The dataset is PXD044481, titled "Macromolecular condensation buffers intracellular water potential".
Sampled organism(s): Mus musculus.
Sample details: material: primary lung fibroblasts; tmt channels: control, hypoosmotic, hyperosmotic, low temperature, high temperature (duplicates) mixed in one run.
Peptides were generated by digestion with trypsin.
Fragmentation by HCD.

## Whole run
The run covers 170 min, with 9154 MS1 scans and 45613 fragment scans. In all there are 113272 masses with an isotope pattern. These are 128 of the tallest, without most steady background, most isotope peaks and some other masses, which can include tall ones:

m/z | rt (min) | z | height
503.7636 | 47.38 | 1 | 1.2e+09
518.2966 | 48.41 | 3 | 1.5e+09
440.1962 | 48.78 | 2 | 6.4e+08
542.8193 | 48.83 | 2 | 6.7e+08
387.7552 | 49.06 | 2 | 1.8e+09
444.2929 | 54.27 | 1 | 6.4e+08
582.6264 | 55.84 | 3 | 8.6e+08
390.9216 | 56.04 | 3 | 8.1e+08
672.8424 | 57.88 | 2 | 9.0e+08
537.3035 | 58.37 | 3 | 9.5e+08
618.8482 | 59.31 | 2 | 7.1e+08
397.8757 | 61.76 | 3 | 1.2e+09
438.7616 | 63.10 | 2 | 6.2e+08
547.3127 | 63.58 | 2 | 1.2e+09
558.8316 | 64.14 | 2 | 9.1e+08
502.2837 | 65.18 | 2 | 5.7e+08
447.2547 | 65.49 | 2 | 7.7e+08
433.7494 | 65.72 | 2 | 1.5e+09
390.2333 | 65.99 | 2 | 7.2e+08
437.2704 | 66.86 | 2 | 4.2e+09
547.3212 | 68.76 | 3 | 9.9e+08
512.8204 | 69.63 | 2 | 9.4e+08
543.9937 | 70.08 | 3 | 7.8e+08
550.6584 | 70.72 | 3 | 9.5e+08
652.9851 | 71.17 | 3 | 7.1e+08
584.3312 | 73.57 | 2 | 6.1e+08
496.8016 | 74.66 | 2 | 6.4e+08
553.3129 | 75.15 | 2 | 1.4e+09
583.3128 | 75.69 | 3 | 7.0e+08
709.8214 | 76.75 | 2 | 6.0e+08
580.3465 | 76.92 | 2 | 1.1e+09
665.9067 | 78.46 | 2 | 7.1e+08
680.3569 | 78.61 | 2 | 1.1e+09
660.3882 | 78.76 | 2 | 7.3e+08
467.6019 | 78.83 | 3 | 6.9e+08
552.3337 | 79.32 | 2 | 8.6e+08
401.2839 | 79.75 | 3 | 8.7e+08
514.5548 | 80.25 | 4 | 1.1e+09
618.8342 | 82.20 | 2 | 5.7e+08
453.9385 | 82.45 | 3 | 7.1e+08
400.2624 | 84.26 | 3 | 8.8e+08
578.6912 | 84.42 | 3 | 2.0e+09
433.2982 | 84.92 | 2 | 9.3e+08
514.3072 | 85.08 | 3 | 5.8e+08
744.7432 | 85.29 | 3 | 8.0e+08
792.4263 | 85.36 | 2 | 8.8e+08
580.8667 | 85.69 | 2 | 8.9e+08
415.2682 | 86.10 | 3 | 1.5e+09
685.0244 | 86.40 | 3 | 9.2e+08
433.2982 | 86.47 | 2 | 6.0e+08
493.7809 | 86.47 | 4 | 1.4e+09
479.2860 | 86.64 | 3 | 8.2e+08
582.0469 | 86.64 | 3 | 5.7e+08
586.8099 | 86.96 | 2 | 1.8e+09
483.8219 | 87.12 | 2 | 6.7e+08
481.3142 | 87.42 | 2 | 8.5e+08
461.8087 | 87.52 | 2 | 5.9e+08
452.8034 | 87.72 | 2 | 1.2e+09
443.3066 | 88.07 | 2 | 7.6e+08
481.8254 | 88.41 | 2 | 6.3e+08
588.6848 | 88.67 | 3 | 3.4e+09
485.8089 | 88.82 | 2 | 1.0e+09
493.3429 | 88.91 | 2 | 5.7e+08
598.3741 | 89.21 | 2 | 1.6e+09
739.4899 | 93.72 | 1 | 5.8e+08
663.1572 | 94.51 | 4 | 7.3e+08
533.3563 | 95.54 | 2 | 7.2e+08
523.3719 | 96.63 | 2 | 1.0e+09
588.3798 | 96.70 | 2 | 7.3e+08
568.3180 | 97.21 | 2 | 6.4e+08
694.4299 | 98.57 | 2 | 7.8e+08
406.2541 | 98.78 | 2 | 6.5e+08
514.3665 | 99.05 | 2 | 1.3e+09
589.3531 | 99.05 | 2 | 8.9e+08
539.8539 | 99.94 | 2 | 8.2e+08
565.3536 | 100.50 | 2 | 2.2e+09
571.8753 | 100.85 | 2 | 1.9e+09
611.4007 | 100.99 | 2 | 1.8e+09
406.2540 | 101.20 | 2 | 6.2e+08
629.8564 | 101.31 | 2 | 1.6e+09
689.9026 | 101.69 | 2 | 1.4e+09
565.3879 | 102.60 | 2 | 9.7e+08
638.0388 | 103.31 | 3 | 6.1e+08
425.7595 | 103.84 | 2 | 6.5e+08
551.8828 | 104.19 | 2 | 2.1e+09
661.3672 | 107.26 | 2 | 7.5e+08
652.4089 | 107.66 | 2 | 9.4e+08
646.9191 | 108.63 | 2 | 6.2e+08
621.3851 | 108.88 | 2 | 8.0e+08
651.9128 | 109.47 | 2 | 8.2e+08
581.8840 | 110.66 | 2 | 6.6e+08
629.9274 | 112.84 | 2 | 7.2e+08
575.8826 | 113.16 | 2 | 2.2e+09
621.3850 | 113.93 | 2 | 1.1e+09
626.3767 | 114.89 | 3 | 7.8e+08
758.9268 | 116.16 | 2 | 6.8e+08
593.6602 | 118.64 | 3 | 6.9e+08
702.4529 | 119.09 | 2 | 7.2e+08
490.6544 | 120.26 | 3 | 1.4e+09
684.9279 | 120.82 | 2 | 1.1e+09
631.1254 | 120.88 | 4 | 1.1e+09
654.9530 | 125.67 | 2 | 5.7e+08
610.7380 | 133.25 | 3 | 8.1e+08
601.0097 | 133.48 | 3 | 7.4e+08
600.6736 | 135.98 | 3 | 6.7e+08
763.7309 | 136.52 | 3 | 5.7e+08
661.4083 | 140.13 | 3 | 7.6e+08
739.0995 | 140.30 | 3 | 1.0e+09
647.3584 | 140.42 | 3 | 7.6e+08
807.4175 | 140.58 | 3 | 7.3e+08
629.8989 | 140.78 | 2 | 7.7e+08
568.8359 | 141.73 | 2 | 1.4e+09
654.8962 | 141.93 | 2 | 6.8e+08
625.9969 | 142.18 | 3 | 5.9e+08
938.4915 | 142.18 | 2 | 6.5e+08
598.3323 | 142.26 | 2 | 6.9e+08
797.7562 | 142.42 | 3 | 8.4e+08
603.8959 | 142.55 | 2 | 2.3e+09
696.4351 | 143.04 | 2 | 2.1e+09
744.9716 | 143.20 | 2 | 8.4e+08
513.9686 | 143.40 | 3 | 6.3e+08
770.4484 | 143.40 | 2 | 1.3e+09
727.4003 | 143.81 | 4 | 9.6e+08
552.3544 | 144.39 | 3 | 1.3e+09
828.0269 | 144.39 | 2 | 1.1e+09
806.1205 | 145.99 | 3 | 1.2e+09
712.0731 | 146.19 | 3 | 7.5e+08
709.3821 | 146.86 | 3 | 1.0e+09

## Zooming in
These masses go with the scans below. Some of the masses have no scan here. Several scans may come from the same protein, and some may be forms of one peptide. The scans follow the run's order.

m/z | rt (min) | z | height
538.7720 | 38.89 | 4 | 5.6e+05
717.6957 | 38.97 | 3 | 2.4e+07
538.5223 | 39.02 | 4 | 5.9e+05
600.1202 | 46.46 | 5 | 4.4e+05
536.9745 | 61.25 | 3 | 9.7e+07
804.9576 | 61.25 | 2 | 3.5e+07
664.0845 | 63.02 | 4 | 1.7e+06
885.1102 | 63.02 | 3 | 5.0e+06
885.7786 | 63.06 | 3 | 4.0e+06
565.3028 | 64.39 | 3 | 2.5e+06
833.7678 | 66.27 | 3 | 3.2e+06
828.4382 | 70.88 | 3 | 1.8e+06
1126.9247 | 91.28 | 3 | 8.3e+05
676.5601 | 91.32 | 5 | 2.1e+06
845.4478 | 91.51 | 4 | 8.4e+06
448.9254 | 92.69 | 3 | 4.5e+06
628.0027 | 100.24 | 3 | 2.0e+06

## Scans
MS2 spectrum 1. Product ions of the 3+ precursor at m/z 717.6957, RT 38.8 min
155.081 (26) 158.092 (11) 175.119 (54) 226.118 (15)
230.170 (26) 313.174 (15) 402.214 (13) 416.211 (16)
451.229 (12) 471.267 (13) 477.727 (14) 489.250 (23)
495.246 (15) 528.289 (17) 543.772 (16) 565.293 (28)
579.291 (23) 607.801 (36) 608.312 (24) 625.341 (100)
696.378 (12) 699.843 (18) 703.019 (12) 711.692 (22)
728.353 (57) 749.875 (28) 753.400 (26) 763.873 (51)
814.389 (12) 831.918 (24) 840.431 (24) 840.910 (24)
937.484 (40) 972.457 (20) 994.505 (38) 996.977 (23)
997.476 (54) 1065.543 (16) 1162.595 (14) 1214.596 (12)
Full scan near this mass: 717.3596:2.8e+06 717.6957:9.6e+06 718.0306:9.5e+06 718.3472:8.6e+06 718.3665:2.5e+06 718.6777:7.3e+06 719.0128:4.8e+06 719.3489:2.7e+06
Peak assignments: 175.119 -> y1 +R, 471.267 -> y5, 528.289 -> y6 +G, 625.341 -> y7 +P, 313.174 -> y7++, 696.378 -> y8 +A, 753.400 -> y9 +G, 840.431 -> y10 +S, 937.484 -> y11 +P, 994.505 -> y12 +G, 1065.543 -> y13 +A, 1162.595 -> y14 +P, 831.918 -> y19++, 489.250 -> b3 +[+229.1629]-SGD, 416.211 -> b6++ +RGE, 495.246 -> b8++ +TG, 543.772 -> b9++ +P, 579.291 -> b10++ +A, 1214.596 -> b11 +G, 607.801 -> b11++, 699.843 -> b13++ +PS, 728.353 -> b14++ +G, 763.873 -> b15++ +A, 840.910 -> b17++ +PG, 158.092 -> y1-NH3, 608.312 -> y7-NH3, 814.389 -> b6-NH3, 972.457 -> b8-NH3, 711.692 -> precursor-H2O+++, 155.081 -> int(GP), 226.118 -> int(GPA), 451.229 -> int(PGPAGA), 230.170 -> whole tag
Proposed peptide: [+229.1629]-SGDRGETGPAGPSGAPGPAGAR (very strong, 99%)

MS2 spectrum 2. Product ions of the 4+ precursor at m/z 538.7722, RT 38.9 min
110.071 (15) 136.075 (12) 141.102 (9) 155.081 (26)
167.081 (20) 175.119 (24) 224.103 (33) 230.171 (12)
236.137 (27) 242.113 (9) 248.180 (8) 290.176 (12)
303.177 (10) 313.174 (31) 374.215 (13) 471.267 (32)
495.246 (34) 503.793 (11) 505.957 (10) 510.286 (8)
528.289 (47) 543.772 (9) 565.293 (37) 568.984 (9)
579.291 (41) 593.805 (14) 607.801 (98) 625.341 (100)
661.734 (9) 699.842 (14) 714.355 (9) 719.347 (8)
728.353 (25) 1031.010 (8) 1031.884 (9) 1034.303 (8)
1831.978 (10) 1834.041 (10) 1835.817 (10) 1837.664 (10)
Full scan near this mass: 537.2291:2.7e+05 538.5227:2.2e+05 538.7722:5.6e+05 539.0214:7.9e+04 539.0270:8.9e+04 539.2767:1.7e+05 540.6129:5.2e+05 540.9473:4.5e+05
Peak assignments: 175.119 -> y1 +R, 303.177 -> y3 +GA, 374.215 -> y4 +A, 471.267 -> y5 +P, 236.137 -> y5++, 528.289 -> y6 +G, 625.341 -> y7 +P, 313.174 -> y7++, 495.246 -> b8++, 543.772 -> b9++ +P, 579.291 -> b10++ +A, 607.801 -> b11++ +G, 699.842 -> b13++ +PS, 728.353 -> b14++ +G, 719.347 -> b14-H2O++, 155.081 -> int(GP), 224.103 -> int(GPS-H2O), 242.113 -> int(GPS), 230.171 -> whole tag
Proposed peptide: [+229.1629]-SGDRGETGPAGPSGAPGPAGAR picked at isotope +1 (very strong, 99%)

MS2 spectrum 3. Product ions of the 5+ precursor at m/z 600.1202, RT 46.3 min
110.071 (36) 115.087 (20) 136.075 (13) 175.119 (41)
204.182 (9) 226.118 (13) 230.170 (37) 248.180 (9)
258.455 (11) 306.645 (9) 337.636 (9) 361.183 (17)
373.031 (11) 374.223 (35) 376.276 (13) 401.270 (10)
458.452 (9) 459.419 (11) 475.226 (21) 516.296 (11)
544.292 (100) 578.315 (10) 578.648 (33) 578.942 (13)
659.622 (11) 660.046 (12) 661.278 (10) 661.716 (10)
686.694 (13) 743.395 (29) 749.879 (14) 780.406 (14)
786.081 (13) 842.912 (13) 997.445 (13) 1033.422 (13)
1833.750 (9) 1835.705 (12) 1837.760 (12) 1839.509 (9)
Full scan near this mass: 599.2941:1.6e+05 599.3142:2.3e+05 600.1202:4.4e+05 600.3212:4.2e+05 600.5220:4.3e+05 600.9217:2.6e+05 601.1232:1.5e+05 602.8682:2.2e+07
Peak assignments: 175.119 -> y1 +R, 361.183 -> y3 +GE, 475.226 -> y4 +N, 306.645 -> y5++ +H, 997.445 -> y10, 749.879 -> y13++ +SGK[+229.1629], 842.912 -> y15++ +GE, 374.223 -> b2 +[+229.1629]-GS, 544.292 -> b4 +P[+15.9949]G, 516.296 -> a4, 110.071 -> imm. H, 230.170 -> whole tag
Proposed peptide: [+229.1629]-GSP[+15.9949]GP[+15.9949]QGIK[+229.1629]GESGK[+229.1629]P[+15.9949]GASGHNGER (weak, 40%)

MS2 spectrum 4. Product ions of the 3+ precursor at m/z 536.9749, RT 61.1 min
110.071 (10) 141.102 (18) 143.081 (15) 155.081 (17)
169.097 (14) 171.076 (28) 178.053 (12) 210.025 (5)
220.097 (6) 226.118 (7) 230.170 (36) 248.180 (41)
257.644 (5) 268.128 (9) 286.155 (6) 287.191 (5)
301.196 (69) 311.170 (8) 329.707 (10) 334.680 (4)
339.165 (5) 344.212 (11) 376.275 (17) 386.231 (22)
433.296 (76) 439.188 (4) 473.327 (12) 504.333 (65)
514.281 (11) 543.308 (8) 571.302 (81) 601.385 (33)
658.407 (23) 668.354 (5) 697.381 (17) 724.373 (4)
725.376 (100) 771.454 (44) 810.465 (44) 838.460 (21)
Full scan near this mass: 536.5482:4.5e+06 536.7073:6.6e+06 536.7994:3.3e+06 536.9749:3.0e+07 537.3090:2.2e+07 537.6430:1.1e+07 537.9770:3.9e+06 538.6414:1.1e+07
Peak assignments: 376.275 -> y1 +K[+229.1629], 433.296 -> y2 +G, 504.333 -> y3 +A, 601.385 -> y4 +P, 301.196 -> y4++, 658.407 -> y5 +G, 329.707 -> y5++, 771.454 -> y6 +P[+15.9949], 386.231 -> y6++, 287.191 -> b1 +[+229.1629]-G, 344.212 -> b2 +G, 514.281 -> b4 +P[+15.9949]G, 571.302 -> b5 +G, 668.354 -> b6 +P, 725.376 -> b7 +G, 838.460 -> b8 +L, 543.308 -> a5, 697.381 -> a7, 810.465 -> a8, 141.102 -> int(PA-CO), 143.081 -> int(GP[+15.9949]-CO), 155.081 -> int(GP), 169.097 -> int(PA), 171.076 -> int(GP[+15.9949]), 226.118 -> int(GPA), 268.128 -> int(P[+15.9949]GP), 339.165 -> int(P[+15.9949]GPA), 230.170 -> whole tag
Proposed peptide: [+229.1629]-GGP[+15.9949]GGPGLP[+15.9949]GPAGK[+229.1629] (moderate, 75%)

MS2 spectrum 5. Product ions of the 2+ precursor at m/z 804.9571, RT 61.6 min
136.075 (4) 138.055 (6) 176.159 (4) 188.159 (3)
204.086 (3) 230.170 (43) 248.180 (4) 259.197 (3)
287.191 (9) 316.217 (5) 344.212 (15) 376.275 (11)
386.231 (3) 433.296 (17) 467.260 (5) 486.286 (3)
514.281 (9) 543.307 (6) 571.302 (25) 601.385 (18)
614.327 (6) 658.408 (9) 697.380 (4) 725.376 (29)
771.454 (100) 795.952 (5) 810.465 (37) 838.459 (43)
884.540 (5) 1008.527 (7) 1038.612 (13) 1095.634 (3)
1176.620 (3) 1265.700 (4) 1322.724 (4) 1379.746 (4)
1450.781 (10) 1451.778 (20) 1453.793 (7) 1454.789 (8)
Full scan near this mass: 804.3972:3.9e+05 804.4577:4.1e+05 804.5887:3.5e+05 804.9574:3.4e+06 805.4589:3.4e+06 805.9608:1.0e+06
Peak assignments: 376.275 -> y1 +K[+229.1629], 433.296 -> y2 +G, 601.385 -> y4 +PA, 658.408 -> y5 +G, 771.454 -> y6 +P[+15.9949], 884.540 -> y7 +L, 1038.612 -> y9 +PG, 1095.634 -> y10 +G, 1265.700 -> y12 +P[+15.9949]G, 1322.724 -> y13 +G, 287.191 -> b1 +[+229.1629]-G, 344.212 -> b2 +G, 514.281 -> b4 +P[+15.9949]G, 571.302 -> b5 +G, 725.376 -> b7 +PG, 838.459 -> b8 +L, 1008.527 -> b10 +P[+15.9949]G, 1176.620 -> b12 +PA, 259.197 -> a1, 316.217 -> a2, 486.286 -> a4, 543.307 -> a5, 697.380 -> a7, 810.465 -> a8, 795.952 -> precursor-H2O++, 230.170 -> whole tag
Proposed peptide: [+229.1629]-GGP[+15.9949]GGPGLP[+15.9949]GPAGK[+229.1629] (moderate, 75%)

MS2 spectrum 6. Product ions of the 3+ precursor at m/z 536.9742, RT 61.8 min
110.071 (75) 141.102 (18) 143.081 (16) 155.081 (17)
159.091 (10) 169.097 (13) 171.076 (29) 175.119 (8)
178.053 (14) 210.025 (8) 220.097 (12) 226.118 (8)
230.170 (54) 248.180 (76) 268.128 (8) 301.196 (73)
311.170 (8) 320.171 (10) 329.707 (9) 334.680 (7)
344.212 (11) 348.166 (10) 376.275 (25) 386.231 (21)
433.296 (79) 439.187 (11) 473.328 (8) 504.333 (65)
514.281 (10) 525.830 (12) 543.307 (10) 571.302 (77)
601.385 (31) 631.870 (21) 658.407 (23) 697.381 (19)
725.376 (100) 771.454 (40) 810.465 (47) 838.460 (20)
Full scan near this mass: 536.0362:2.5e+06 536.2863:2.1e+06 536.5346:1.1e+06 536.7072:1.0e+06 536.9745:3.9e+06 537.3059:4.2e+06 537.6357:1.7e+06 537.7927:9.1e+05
Peak assignments: 376.275 -> y1 +K[+229.1629], 433.296 -> y2 +G, 504.333 -> y3 +A, 601.385 -> y4 +P, 301.196 -> y4++, 658.407 -> y5 +G, 329.707 -> y5++, 771.454 -> y6 +P[+15.9949], 386.231 -> y6++, 344.212 -> b2 +[+229.1629]-GG, 514.281 -> b4 +P[+15.9949]G, 571.302 -> b5 +G, 725.376 -> b7 +PG, 838.460 -> b8 +L, 543.307 -> a5, 697.381 -> a7, 810.465 -> a8, 141.102 -> int(PA-CO), 143.081 -> int(GP[+15.9949]-CO), 155.081 -> int(GP), 169.097 -> int(PA), 171.076 -> int(GP[+15.9949]), 226.118 -> int(GPA), 268.128 -> int(P[+15.9949]GP), 230.170 -> whole tag
Proposed peptide: [+229.1629]-GGP[+15.9949]GGPGLP[+15.9949]GPAGK[+229.1629] (moderate, 75%)

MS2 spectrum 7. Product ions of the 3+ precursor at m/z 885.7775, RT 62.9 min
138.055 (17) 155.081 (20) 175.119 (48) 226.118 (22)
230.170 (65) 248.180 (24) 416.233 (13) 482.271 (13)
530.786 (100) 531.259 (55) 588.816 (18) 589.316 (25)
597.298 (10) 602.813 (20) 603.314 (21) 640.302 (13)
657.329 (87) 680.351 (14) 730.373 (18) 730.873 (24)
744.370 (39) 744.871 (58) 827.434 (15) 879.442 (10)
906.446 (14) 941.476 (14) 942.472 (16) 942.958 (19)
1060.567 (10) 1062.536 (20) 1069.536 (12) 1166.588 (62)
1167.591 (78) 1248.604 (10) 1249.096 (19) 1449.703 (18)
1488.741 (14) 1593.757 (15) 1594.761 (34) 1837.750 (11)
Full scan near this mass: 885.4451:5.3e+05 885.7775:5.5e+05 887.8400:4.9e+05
Peak assignments: 175.119 -> y1 +R, 657.329 -> y7, 827.434 -> y9 +GL, 941.476 -> y10 +N, 1069.536 -> y12 +GA, 1166.588 -> y13 +P, 1449.703 -> y16 +PGE, 1593.757 -> y18 +GS, 416.233 -> b2 +[+229.1629]-GE, 531.259 -> b3 +D, 1060.567 -> b6 +GK[+229.1629]D, 530.786 -> b6++, 602.813 -> b8++ +GS, 744.370 -> b11++ +PGE, 640.302 -> y7-NH3, 879.442 -> precursor-NH3+++, 155.081 -> int(PG), 226.118 -> int(PGA), 230.170 -> whole tag, 603.314 -> b8++ isotope, 744.871 -> b11++ isotope, 942.472 -> y10 isotope, 1167.591 -> y13 isotope, 1594.761 -> y18 isotope
Proposed peptide: [+229.1629]-GEDGK[+229.1629]DGSPGEPGANGLPGAAGER picked at isotope +2 (strong, 90%)

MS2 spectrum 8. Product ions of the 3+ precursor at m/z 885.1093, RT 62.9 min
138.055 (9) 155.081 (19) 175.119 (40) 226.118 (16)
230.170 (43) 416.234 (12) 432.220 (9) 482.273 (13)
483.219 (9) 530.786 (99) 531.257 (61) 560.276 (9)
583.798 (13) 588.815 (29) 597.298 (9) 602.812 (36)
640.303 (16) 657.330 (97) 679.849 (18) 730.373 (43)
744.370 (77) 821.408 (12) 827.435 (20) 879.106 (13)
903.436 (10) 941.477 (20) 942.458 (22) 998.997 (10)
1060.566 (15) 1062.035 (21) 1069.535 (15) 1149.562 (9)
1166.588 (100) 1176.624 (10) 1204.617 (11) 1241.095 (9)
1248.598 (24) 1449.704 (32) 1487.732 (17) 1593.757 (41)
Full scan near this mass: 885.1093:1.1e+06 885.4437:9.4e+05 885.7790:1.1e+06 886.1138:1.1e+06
Peak assignments: 175.119 -> y1 +R, 432.220 -> y4 +AGE, 560.276 -> y6 +GA, 657.330 -> y7 +P, 827.435 -> y9 +GL, 941.477 -> y10 +N, 1069.535 -> y12 +GA, 1166.588 -> y13 +P, 583.798 -> y13++, 1449.704 -> y16 +PGE, 1593.757 -> y18 +GS, 1062.035 -> y21++ +GK[+229.1629]D, 416.234 -> b2 +[+229.1629]-GE, 531.257 -> b3 +D, 1060.566 -> b6 +GK[+229.1629]D, 530.786 -> b6++, 1204.617 -> b8 +GS, 602.812 -> b8++, 679.849 -> b10++ +PG, 1487.732 -> b11 +E, 744.370 -> b11++, 821.408 -> b13++ +PG, 942.458 -> b16++ +ANG, 998.997 -> b17++ +L, 640.303 -> y7-NH3, 1149.562 -> y13-NH3, 1176.624 -> a8, 879.106 -> precursor-H2O+++, 155.081 -> int(PG), 226.118 -> int(PGA), 483.219 -> int(PGAAGE), 230.170 -> whole tag
Proposed peptide: [+229.1629]-GEDGK[+229.1629]DGSPGEPGANGLPGAAGER (very strong, 99%)

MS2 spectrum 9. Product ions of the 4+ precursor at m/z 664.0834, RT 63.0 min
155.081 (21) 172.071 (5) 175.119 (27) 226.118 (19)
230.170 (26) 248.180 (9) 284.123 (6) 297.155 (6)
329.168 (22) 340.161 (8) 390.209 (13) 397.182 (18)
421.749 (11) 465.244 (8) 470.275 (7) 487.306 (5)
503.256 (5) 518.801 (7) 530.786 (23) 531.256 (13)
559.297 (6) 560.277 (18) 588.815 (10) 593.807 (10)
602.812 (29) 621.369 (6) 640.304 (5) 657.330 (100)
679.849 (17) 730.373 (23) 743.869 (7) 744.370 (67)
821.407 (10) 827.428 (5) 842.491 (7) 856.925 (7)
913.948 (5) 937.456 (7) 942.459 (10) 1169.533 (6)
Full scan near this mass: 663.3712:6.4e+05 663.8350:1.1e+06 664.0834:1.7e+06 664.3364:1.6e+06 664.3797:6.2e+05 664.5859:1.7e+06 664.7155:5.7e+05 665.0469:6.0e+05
The same neutral mass as scan 8, in a different charge state and at about the same time. The peaks in common include that scan's b10++, b11++, b13++, b16++, y1, y6, y7 and y9.
Peak assignments: 175.119 -> y1 +R, 503.256 -> y5, 560.277 -> y6 +G, 657.330 -> y7 +P, 329.168 -> y7++, 827.428 -> y9 +GL, 531.256 -> b3 +[+229.1629]-GED, 530.786 -> b6++ +GK[+229.1629]D, 559.297 -> b7++ +G, 602.812 -> b8++ +S, 679.849 -> b10++ +PG, 744.370 -> b11++ +E, 821.407 -> b13++ +PG, 856.925 -> b14++ +A, 913.948 -> b15++ +N, 942.459 -> b16++ +G, 640.304 -> y7-NH3, 593.807 -> b8-H2O++, 155.081 -> int(PG), 172.071 -> int(NG), 226.118 -> int(PGA), 284.123 -> int(PGE), 297.155 -> int(PGAA), 340.161 -> int(PGAN), 397.182 -> int(PGANG), 230.170 -> whole tag
Proposed peptide: [+229.1629]-GEDGK[+229.1629]DGSPGEPGANGLPGAAGER (very strong, 99%)

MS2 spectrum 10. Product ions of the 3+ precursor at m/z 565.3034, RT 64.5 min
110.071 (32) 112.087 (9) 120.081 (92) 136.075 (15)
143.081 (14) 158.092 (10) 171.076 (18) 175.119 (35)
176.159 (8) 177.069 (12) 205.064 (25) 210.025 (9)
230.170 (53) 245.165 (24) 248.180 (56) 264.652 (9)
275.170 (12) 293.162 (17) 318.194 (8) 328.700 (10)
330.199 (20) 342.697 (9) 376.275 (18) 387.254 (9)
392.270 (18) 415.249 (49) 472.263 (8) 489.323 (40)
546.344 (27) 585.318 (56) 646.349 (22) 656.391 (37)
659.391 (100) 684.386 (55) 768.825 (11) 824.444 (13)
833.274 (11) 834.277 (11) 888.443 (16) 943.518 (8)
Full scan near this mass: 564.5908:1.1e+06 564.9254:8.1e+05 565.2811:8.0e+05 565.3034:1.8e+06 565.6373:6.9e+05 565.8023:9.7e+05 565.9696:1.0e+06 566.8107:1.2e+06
Peak assignments: 376.275 -> y1 +K[+229.1629], 489.323 -> y2 +P[+15.9949], 245.165 -> y2++, 546.344 -> y3 +G, 659.391 -> y4 +P[+15.9949], 330.199 -> y4++, 415.249 -> b2 +[+229.1629]-GQ, 585.318 -> b4 +P[+15.9949]G, 684.386 -> b5 +V, 888.443 -> b7 +M[+15.9949]G, 824.444 -> b7-CH4SO, 387.254 -> a2, 656.391 -> a5, 143.081 -> int(P[+15.9949]G-CO), 171.076 -> int(P[+15.9949]G), 177.069 -> int(M[+15.9949]G-CO), 205.064 -> int(M[+15.9949]G), 120.081 -> imm. F, 230.170 -> whole tag
Proposed peptide: [+229.1629]-GQP[+15.9949]GVM[+15.9949]GFP[+15.9949]GP[+15.9949]K[+229.1629] (moderate, 75%)

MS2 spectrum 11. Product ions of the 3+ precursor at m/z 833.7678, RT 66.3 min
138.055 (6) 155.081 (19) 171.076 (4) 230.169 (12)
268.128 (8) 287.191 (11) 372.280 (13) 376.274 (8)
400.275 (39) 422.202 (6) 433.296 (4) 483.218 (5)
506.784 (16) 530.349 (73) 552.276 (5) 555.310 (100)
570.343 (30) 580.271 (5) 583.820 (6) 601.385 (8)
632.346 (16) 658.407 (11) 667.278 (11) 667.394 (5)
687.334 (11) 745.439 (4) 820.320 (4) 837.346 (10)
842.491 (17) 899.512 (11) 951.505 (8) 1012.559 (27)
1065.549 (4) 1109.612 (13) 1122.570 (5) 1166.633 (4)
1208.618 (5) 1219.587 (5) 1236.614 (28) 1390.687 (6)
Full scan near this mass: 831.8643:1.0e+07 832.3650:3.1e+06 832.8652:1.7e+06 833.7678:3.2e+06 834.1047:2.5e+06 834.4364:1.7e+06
Peak assignments: 376.274 -> y1 +K[+229.1629], 433.296 -> y2 +G, 530.349 -> y3 +P, 601.385 -> y4 +A, 658.407 -> y5 +G, 745.439 -> y6 +S, 842.491 -> y7 +P, 899.512 -> y8 +G, 1012.559 -> y9 +P[+15.9949], 506.784 -> y9++, 1109.612 -> y10 +P, 555.310 -> y10++, 1166.633 -> y11 +G, 583.820 -> y11++, 632.346 -> y12++ +P, 287.191 -> b1 +[+229.1629]-G, 400.275 -> b2 +L, 570.343 -> b4 +P[+15.9949]G, 667.394 -> b5 +P, 951.505 -> b8 +P[+15.9949]GN, 1065.549 -> b9 +N, 1122.570 -> b10 +G, 1236.614 -> b11 +N, 1390.687 -> b13 +PG, 1219.587 -> b11-NH3, 372.280 -> a2, 1208.618 -> a11, 155.081 -> int(GP), 171.076 -> int(P[+15.9949]G), 268.128 -> int(P[+15.9949]GP), 422.202 -> int(PGPP[+15.9949]G), 483.218 -> int(P[+15.9949]GPSGA), 230.169 -> whole tag
Proposed peptide: [+229.1629]-GLP[+15.9949]GPP[+15.9949]GNNGNPGPP[+15.9949]GPSGAPGK[+229.1629] (moderate, 75%)

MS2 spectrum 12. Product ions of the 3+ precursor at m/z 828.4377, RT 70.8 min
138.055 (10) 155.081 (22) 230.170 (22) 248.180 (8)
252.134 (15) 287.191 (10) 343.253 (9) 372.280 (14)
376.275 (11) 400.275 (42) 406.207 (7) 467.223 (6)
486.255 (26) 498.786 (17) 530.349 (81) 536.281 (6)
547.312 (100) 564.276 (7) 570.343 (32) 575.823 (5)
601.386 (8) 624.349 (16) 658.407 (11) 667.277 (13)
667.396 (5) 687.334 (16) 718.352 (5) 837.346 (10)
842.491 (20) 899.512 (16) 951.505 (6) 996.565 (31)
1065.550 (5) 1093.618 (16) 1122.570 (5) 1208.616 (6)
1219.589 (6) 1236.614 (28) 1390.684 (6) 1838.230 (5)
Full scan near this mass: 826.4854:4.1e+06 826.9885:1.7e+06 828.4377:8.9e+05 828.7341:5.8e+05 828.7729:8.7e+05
Peak assignments: 376.275 -> y1 +K[+229.1629], 530.349 -> y3 +PG, 601.386 -> y4 +A, 658.407 -> y5 +G, 842.491 -> y7 +PS, 899.512 -> y8 +G, 996.565 -> y9 +P, 498.786 -> y9++, 1093.618 -> y10 +P, 547.312 -> y10++, 575.823 -> y11++ +G, 624.349 -> y12++ +P, 287.191 -> b1 +[+229.1629]-G, 400.275 -> b2 +L, 570.343 -> b4 +P[+15.9949]G, 667.396 -> b5 +P, 951.505 -> b8 +P[+15.9949]GN, 1065.550 -> b9 +N, 1122.570 -> b10 +G, 1236.614 -> b11 +N, 1390.684 -> b13 +PG, 1219.589 -> b11-NH3, 372.280 -> a2, 1208.616 -> a11, 155.081 -> int(GP), 252.134 -> int(PGP), 406.207 -> int(PGPPG), 467.223 -> int(PGPSGA), 230.170 -> whole tag
Proposed peptide: [+229.1629]-GLP[+15.9949]GPP[+15.9949]GNNGNPGPPGPSGAPGK[+229.1629] (moderate, 75%)

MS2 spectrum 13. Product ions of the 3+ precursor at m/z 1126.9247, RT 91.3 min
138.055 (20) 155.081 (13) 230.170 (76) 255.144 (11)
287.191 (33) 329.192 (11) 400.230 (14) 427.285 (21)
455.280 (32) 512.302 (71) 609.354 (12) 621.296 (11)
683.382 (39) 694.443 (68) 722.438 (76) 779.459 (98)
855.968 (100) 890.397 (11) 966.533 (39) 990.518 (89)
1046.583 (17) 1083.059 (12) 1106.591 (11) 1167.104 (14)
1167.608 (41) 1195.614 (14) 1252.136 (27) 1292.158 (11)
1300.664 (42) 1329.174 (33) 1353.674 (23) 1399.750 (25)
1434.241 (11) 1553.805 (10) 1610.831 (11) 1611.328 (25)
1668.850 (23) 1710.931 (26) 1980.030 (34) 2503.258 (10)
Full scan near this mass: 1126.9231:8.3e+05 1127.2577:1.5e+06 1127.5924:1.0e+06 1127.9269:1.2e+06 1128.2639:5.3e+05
Peak assignments: 329.192 -> y3 +GPR, 400.230 -> y4 +A, 683.382 -> y7 +P[+15.9949]GI, 966.533 -> y10 +P[+15.9949]GL, 1167.608 -> y13 +GGS, 1353.674 -> y15 +GE, 1710.931 -> y16 +K[+229.1629], 855.968 -> y16++, 1980.030 -> y19 +PGD, 990.518 -> y19++, 1083.059 -> y21++ +GQ, 1167.104 -> y23++ +PA, 1195.614 -> y24++ +G, 2503.258 -> y25 +P[+15.9949], 1252.136 -> y25++, 1300.664 -> y26++ +P, 1329.174 -> y27++ +G, 1434.241 -> y29++ +PI, 287.191 -> b1 +[+229.1629]-G, 455.280 -> b3 +PA, 512.302 -> b4 +G, 609.354 -> b5 +P, 722.438 -> b6 +I, 779.459 -> b7 +G, 1046.583 -> b10 +PP[+15.9949]G, 1399.750 -> b14, 1668.850 -> b17 +PGD, 1106.591 -> b20++ +K[+229.1629]GE, 1292.158 -> b25++, 255.144 -> y2-NH3, 427.285 -> a3, 694.443 -> a6, 155.081 -> int(GP), 230.170 -> whole tag
Proposed peptide: [+229.1629]-GPAGPIGPP[+15.9949]GPAGQPGDK[+229.1629]GEGGSP[+15.9949]GLP[+15.9949]GIAGPR (moderate, 75%)

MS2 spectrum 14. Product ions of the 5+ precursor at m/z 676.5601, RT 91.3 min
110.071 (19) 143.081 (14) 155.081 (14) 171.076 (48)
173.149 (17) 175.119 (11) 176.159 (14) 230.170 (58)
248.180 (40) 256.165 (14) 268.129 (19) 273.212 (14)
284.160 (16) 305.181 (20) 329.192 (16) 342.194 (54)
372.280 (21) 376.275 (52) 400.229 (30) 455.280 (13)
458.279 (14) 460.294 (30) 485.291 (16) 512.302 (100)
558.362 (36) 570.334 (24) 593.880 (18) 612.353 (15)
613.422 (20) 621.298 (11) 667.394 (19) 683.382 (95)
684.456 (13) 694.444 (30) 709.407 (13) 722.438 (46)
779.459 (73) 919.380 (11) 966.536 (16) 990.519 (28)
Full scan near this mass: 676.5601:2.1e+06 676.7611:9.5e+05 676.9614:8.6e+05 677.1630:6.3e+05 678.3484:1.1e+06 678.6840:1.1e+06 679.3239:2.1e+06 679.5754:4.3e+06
Peak assignments: 175.119 -> y1 +R, 329.192 -> y3 +GP, 400.229 -> y4 +A, 570.334 -> y6 +GI, 683.382 -> y7 +P[+15.9949], 342.194 -> y7++, 966.536 -> y10 +P[+15.9949]GL, 990.519 -> y19++, 455.280 -> b3 +[+229.1629]-GPA, 512.302 -> b4 +G, 722.438 -> b6 +PI, 779.459 -> b7 +G, 694.444 -> a6, 143.081 -> int(P[+15.9949]G-CO), 155.081 -> int(GP), 171.076 -> int(P[+15.9949]G), 268.129 -> int(GPP[+15.9949]), 284.160 -> int(P[+15.9949]GL), 230.170 -> whole tag
Proposed peptide: [+229.1629]-GPAGPIGPP[+15.9949]GPAGQPGDK[+229.1629]GEGGSP[+15.9949]GLP[+15.9949]GIAGPR (very weak, 30%)

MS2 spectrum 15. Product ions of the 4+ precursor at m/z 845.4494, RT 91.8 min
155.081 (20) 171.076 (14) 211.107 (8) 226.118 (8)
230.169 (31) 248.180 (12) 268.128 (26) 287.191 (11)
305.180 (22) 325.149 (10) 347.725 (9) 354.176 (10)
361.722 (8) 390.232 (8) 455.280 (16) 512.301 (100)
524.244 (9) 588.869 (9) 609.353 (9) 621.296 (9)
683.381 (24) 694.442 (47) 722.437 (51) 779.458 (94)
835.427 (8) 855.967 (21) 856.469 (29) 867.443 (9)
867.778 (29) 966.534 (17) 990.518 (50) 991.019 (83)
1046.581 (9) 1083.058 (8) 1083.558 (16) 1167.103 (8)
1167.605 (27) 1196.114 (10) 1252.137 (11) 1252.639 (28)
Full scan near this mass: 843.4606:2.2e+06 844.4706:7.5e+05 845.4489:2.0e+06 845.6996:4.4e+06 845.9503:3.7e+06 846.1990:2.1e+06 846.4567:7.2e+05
Peak assignments: 683.381 -> y7, 966.534 -> y10 +P[+15.9949]GL, 1167.605 -> y13 +GGS, 855.967 -> y16++ +K[+229.1629]GE, 990.518 -> y19++ +PGD, 1083.058 -> y21++ +GQ, 1167.103 -> y23++ +PA, 1252.137 -> y25++ +P[+15.9949]G, 867.443 -> y26+++ +P, 287.191 -> b1 +[+229.1629]-G, 455.280 -> b3 +PA, 512.301 -> b4 +G, 609.353 -> b5 +P, 722.437 -> b6 +I, 779.458 -> b7 +G, 1046.581 -> b10 +PP[+15.9949]G, 694.442 -> a6, 155.081 -> int(GP), 171.076 -> int(P[+15.9949]G), 211.107 -> int(PP[+15.9949]), 226.118 -> int(QP), 268.128 -> int(GPP[+15.9949]), 325.149 -> int(GPP[+15.9949]G), 354.176 -> int(PAGQ), 524.244 -> int(P[+15.9949]GPAGQ), 230.169 -> whole tag, 856.469 -> y16++ isotope, 991.019 -> y19++ isotope, 1083.558 -> y21++ isotope, 1252.639 -> y25++ isotope
Proposed peptide: [+229.1629]-GPAGPIGPP[+15.9949]GPAGQPGDK[+229.1629]GEGGSP[+15.9949]GLP[+15.9949]GIAGPR (very weak, 35%)

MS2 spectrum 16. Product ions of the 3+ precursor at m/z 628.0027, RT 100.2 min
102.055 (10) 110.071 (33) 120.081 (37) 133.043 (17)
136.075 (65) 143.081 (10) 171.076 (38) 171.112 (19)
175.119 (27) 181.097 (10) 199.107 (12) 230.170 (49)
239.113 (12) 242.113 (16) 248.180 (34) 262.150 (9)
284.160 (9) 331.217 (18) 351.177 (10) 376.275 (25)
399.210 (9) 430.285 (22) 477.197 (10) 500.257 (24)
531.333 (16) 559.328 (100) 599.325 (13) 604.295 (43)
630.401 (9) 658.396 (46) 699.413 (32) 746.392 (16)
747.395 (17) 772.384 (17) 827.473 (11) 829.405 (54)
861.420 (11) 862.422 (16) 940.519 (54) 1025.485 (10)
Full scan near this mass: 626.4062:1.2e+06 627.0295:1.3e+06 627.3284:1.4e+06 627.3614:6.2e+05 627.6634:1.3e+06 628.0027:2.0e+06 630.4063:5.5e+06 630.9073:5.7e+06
Peak assignments: 175.119 -> y1 +R, 699.413 -> y7, 827.473 -> y9 +GA, 940.519 -> y10 +P[+15.9949], 604.295 -> b4, 772.384 -> b6 +PA, 829.405 -> b7 +G, 242.113 -> int(P[+15.9949]GA), 284.160 -> int(GIP[+15.9949]), 102.055 -> imm. E, 230.170 -> whole tag
Proposed peptide: [+229.1629]-GEMGPAGIP[+15.9949]GAP[+15.9949]GLIGAR (weak, 40%)

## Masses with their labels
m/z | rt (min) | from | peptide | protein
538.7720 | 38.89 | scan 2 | [+229.1629]-SGDRGETGPAGPSGAPGPAGAR picked at isotope +1 | Col3a1
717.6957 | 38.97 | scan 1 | [+229.1629]-SGDRGETGPAGPSGAPGPAGAR | Col3a1
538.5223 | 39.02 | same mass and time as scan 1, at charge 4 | [+229.1629]-SGDRGETGPAGPSGAPGPAGAR | Col3a1
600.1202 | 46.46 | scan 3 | [+229.1629]-GSP[+15.9949]GP[+15.9949]QGIK[+229.1629]GESGK[+229.1629]P[+15.9949]GASGHNGER (only a guess) | Col3a1, if the peptide is right
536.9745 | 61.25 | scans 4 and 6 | [+229.1629]-GGP[+15.9949]GGPGLP[+15.9949]GPAGK[+229.1629] (uncertain) | Col3a1, if the peptide is right
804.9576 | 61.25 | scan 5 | [+229.1629]-GGP[+15.9949]GGPGLP[+15.9949]GPAGK[+229.1629] (uncertain) | Col3a1, if the peptide is right
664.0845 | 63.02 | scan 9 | [+229.1629]-GEDGK[+229.1629]DGSPGEPGANGLPGAAGER | Col3a1
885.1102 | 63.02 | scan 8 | [+229.1629]-GEDGK[+229.1629]DGSPGEPGANGLPGAAGER | Col3a1
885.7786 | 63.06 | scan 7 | [+229.1629]-GEDGK[+229.1629]DGSPGEPGANGLPGAAGER picked at isotope +2 | Col3a1
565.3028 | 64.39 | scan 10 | [+229.1629]-GQP[+15.9949]GVM[+15.9949]GFP[+15.9949]GP[+15.9949]K[+229.1629] (uncertain) | Col3a1 (or a close relative), if the peptide is right
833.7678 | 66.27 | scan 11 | [+229.1629]-GLP[+15.9949]GPP[+15.9949]GNNGNPGPP[+15.9949]GPSGAPGK[+229.1629] (uncertain) | Col3a1, if the peptide is right
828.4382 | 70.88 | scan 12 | [+229.1629]-GLP[+15.9949]GPP[+15.9949]GNNGNPGPPGPSGAPGK[+229.1629] (uncertain) | Col3a1, if the peptide is right
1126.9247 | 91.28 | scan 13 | [+229.1629]-GPAGPIGPP[+15.9949]GPAGQPGDK[+229.1629]GEGGSP[+15.9949]GLP[+15.9949]GIAGPR (uncertain) | Col3a1, if the peptide is right
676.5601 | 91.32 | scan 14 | [+229.1629]-GPAGPIGPP[+15.9949]GPAGQPGDK[+229.1629]GEGGSP[+15.9949]GLP[+15.9949]GIAGPR (only a guess) | Col3a1, if the peptide is right
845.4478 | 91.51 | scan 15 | [+229.1629]-GPAGPIGPP[+15.9949]GPAGQPGDK[+229.1629]GEGGSP[+15.9949]GLP[+15.9949]GIAGPR (only a guess) | Col3a1, if the peptide is right
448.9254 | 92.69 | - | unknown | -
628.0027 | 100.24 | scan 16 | [+229.1629]-GEMGPAGIP[+15.9949]GAP[+15.9949]GLIGAR (only a guess) | Col3a1, if the peptide is right

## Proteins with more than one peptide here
- Scans 1, 2, 7, 8 and 9: 2 peptides of Collagen alpha-1(III) chain (Col3a1, P08121). These scans cover residues 461-484 and 1060-1081 of its 1464 residues. Scans 3, 4, 5, 6, 10, 11, 12, 13, 14, 15 and 16 may belong here too.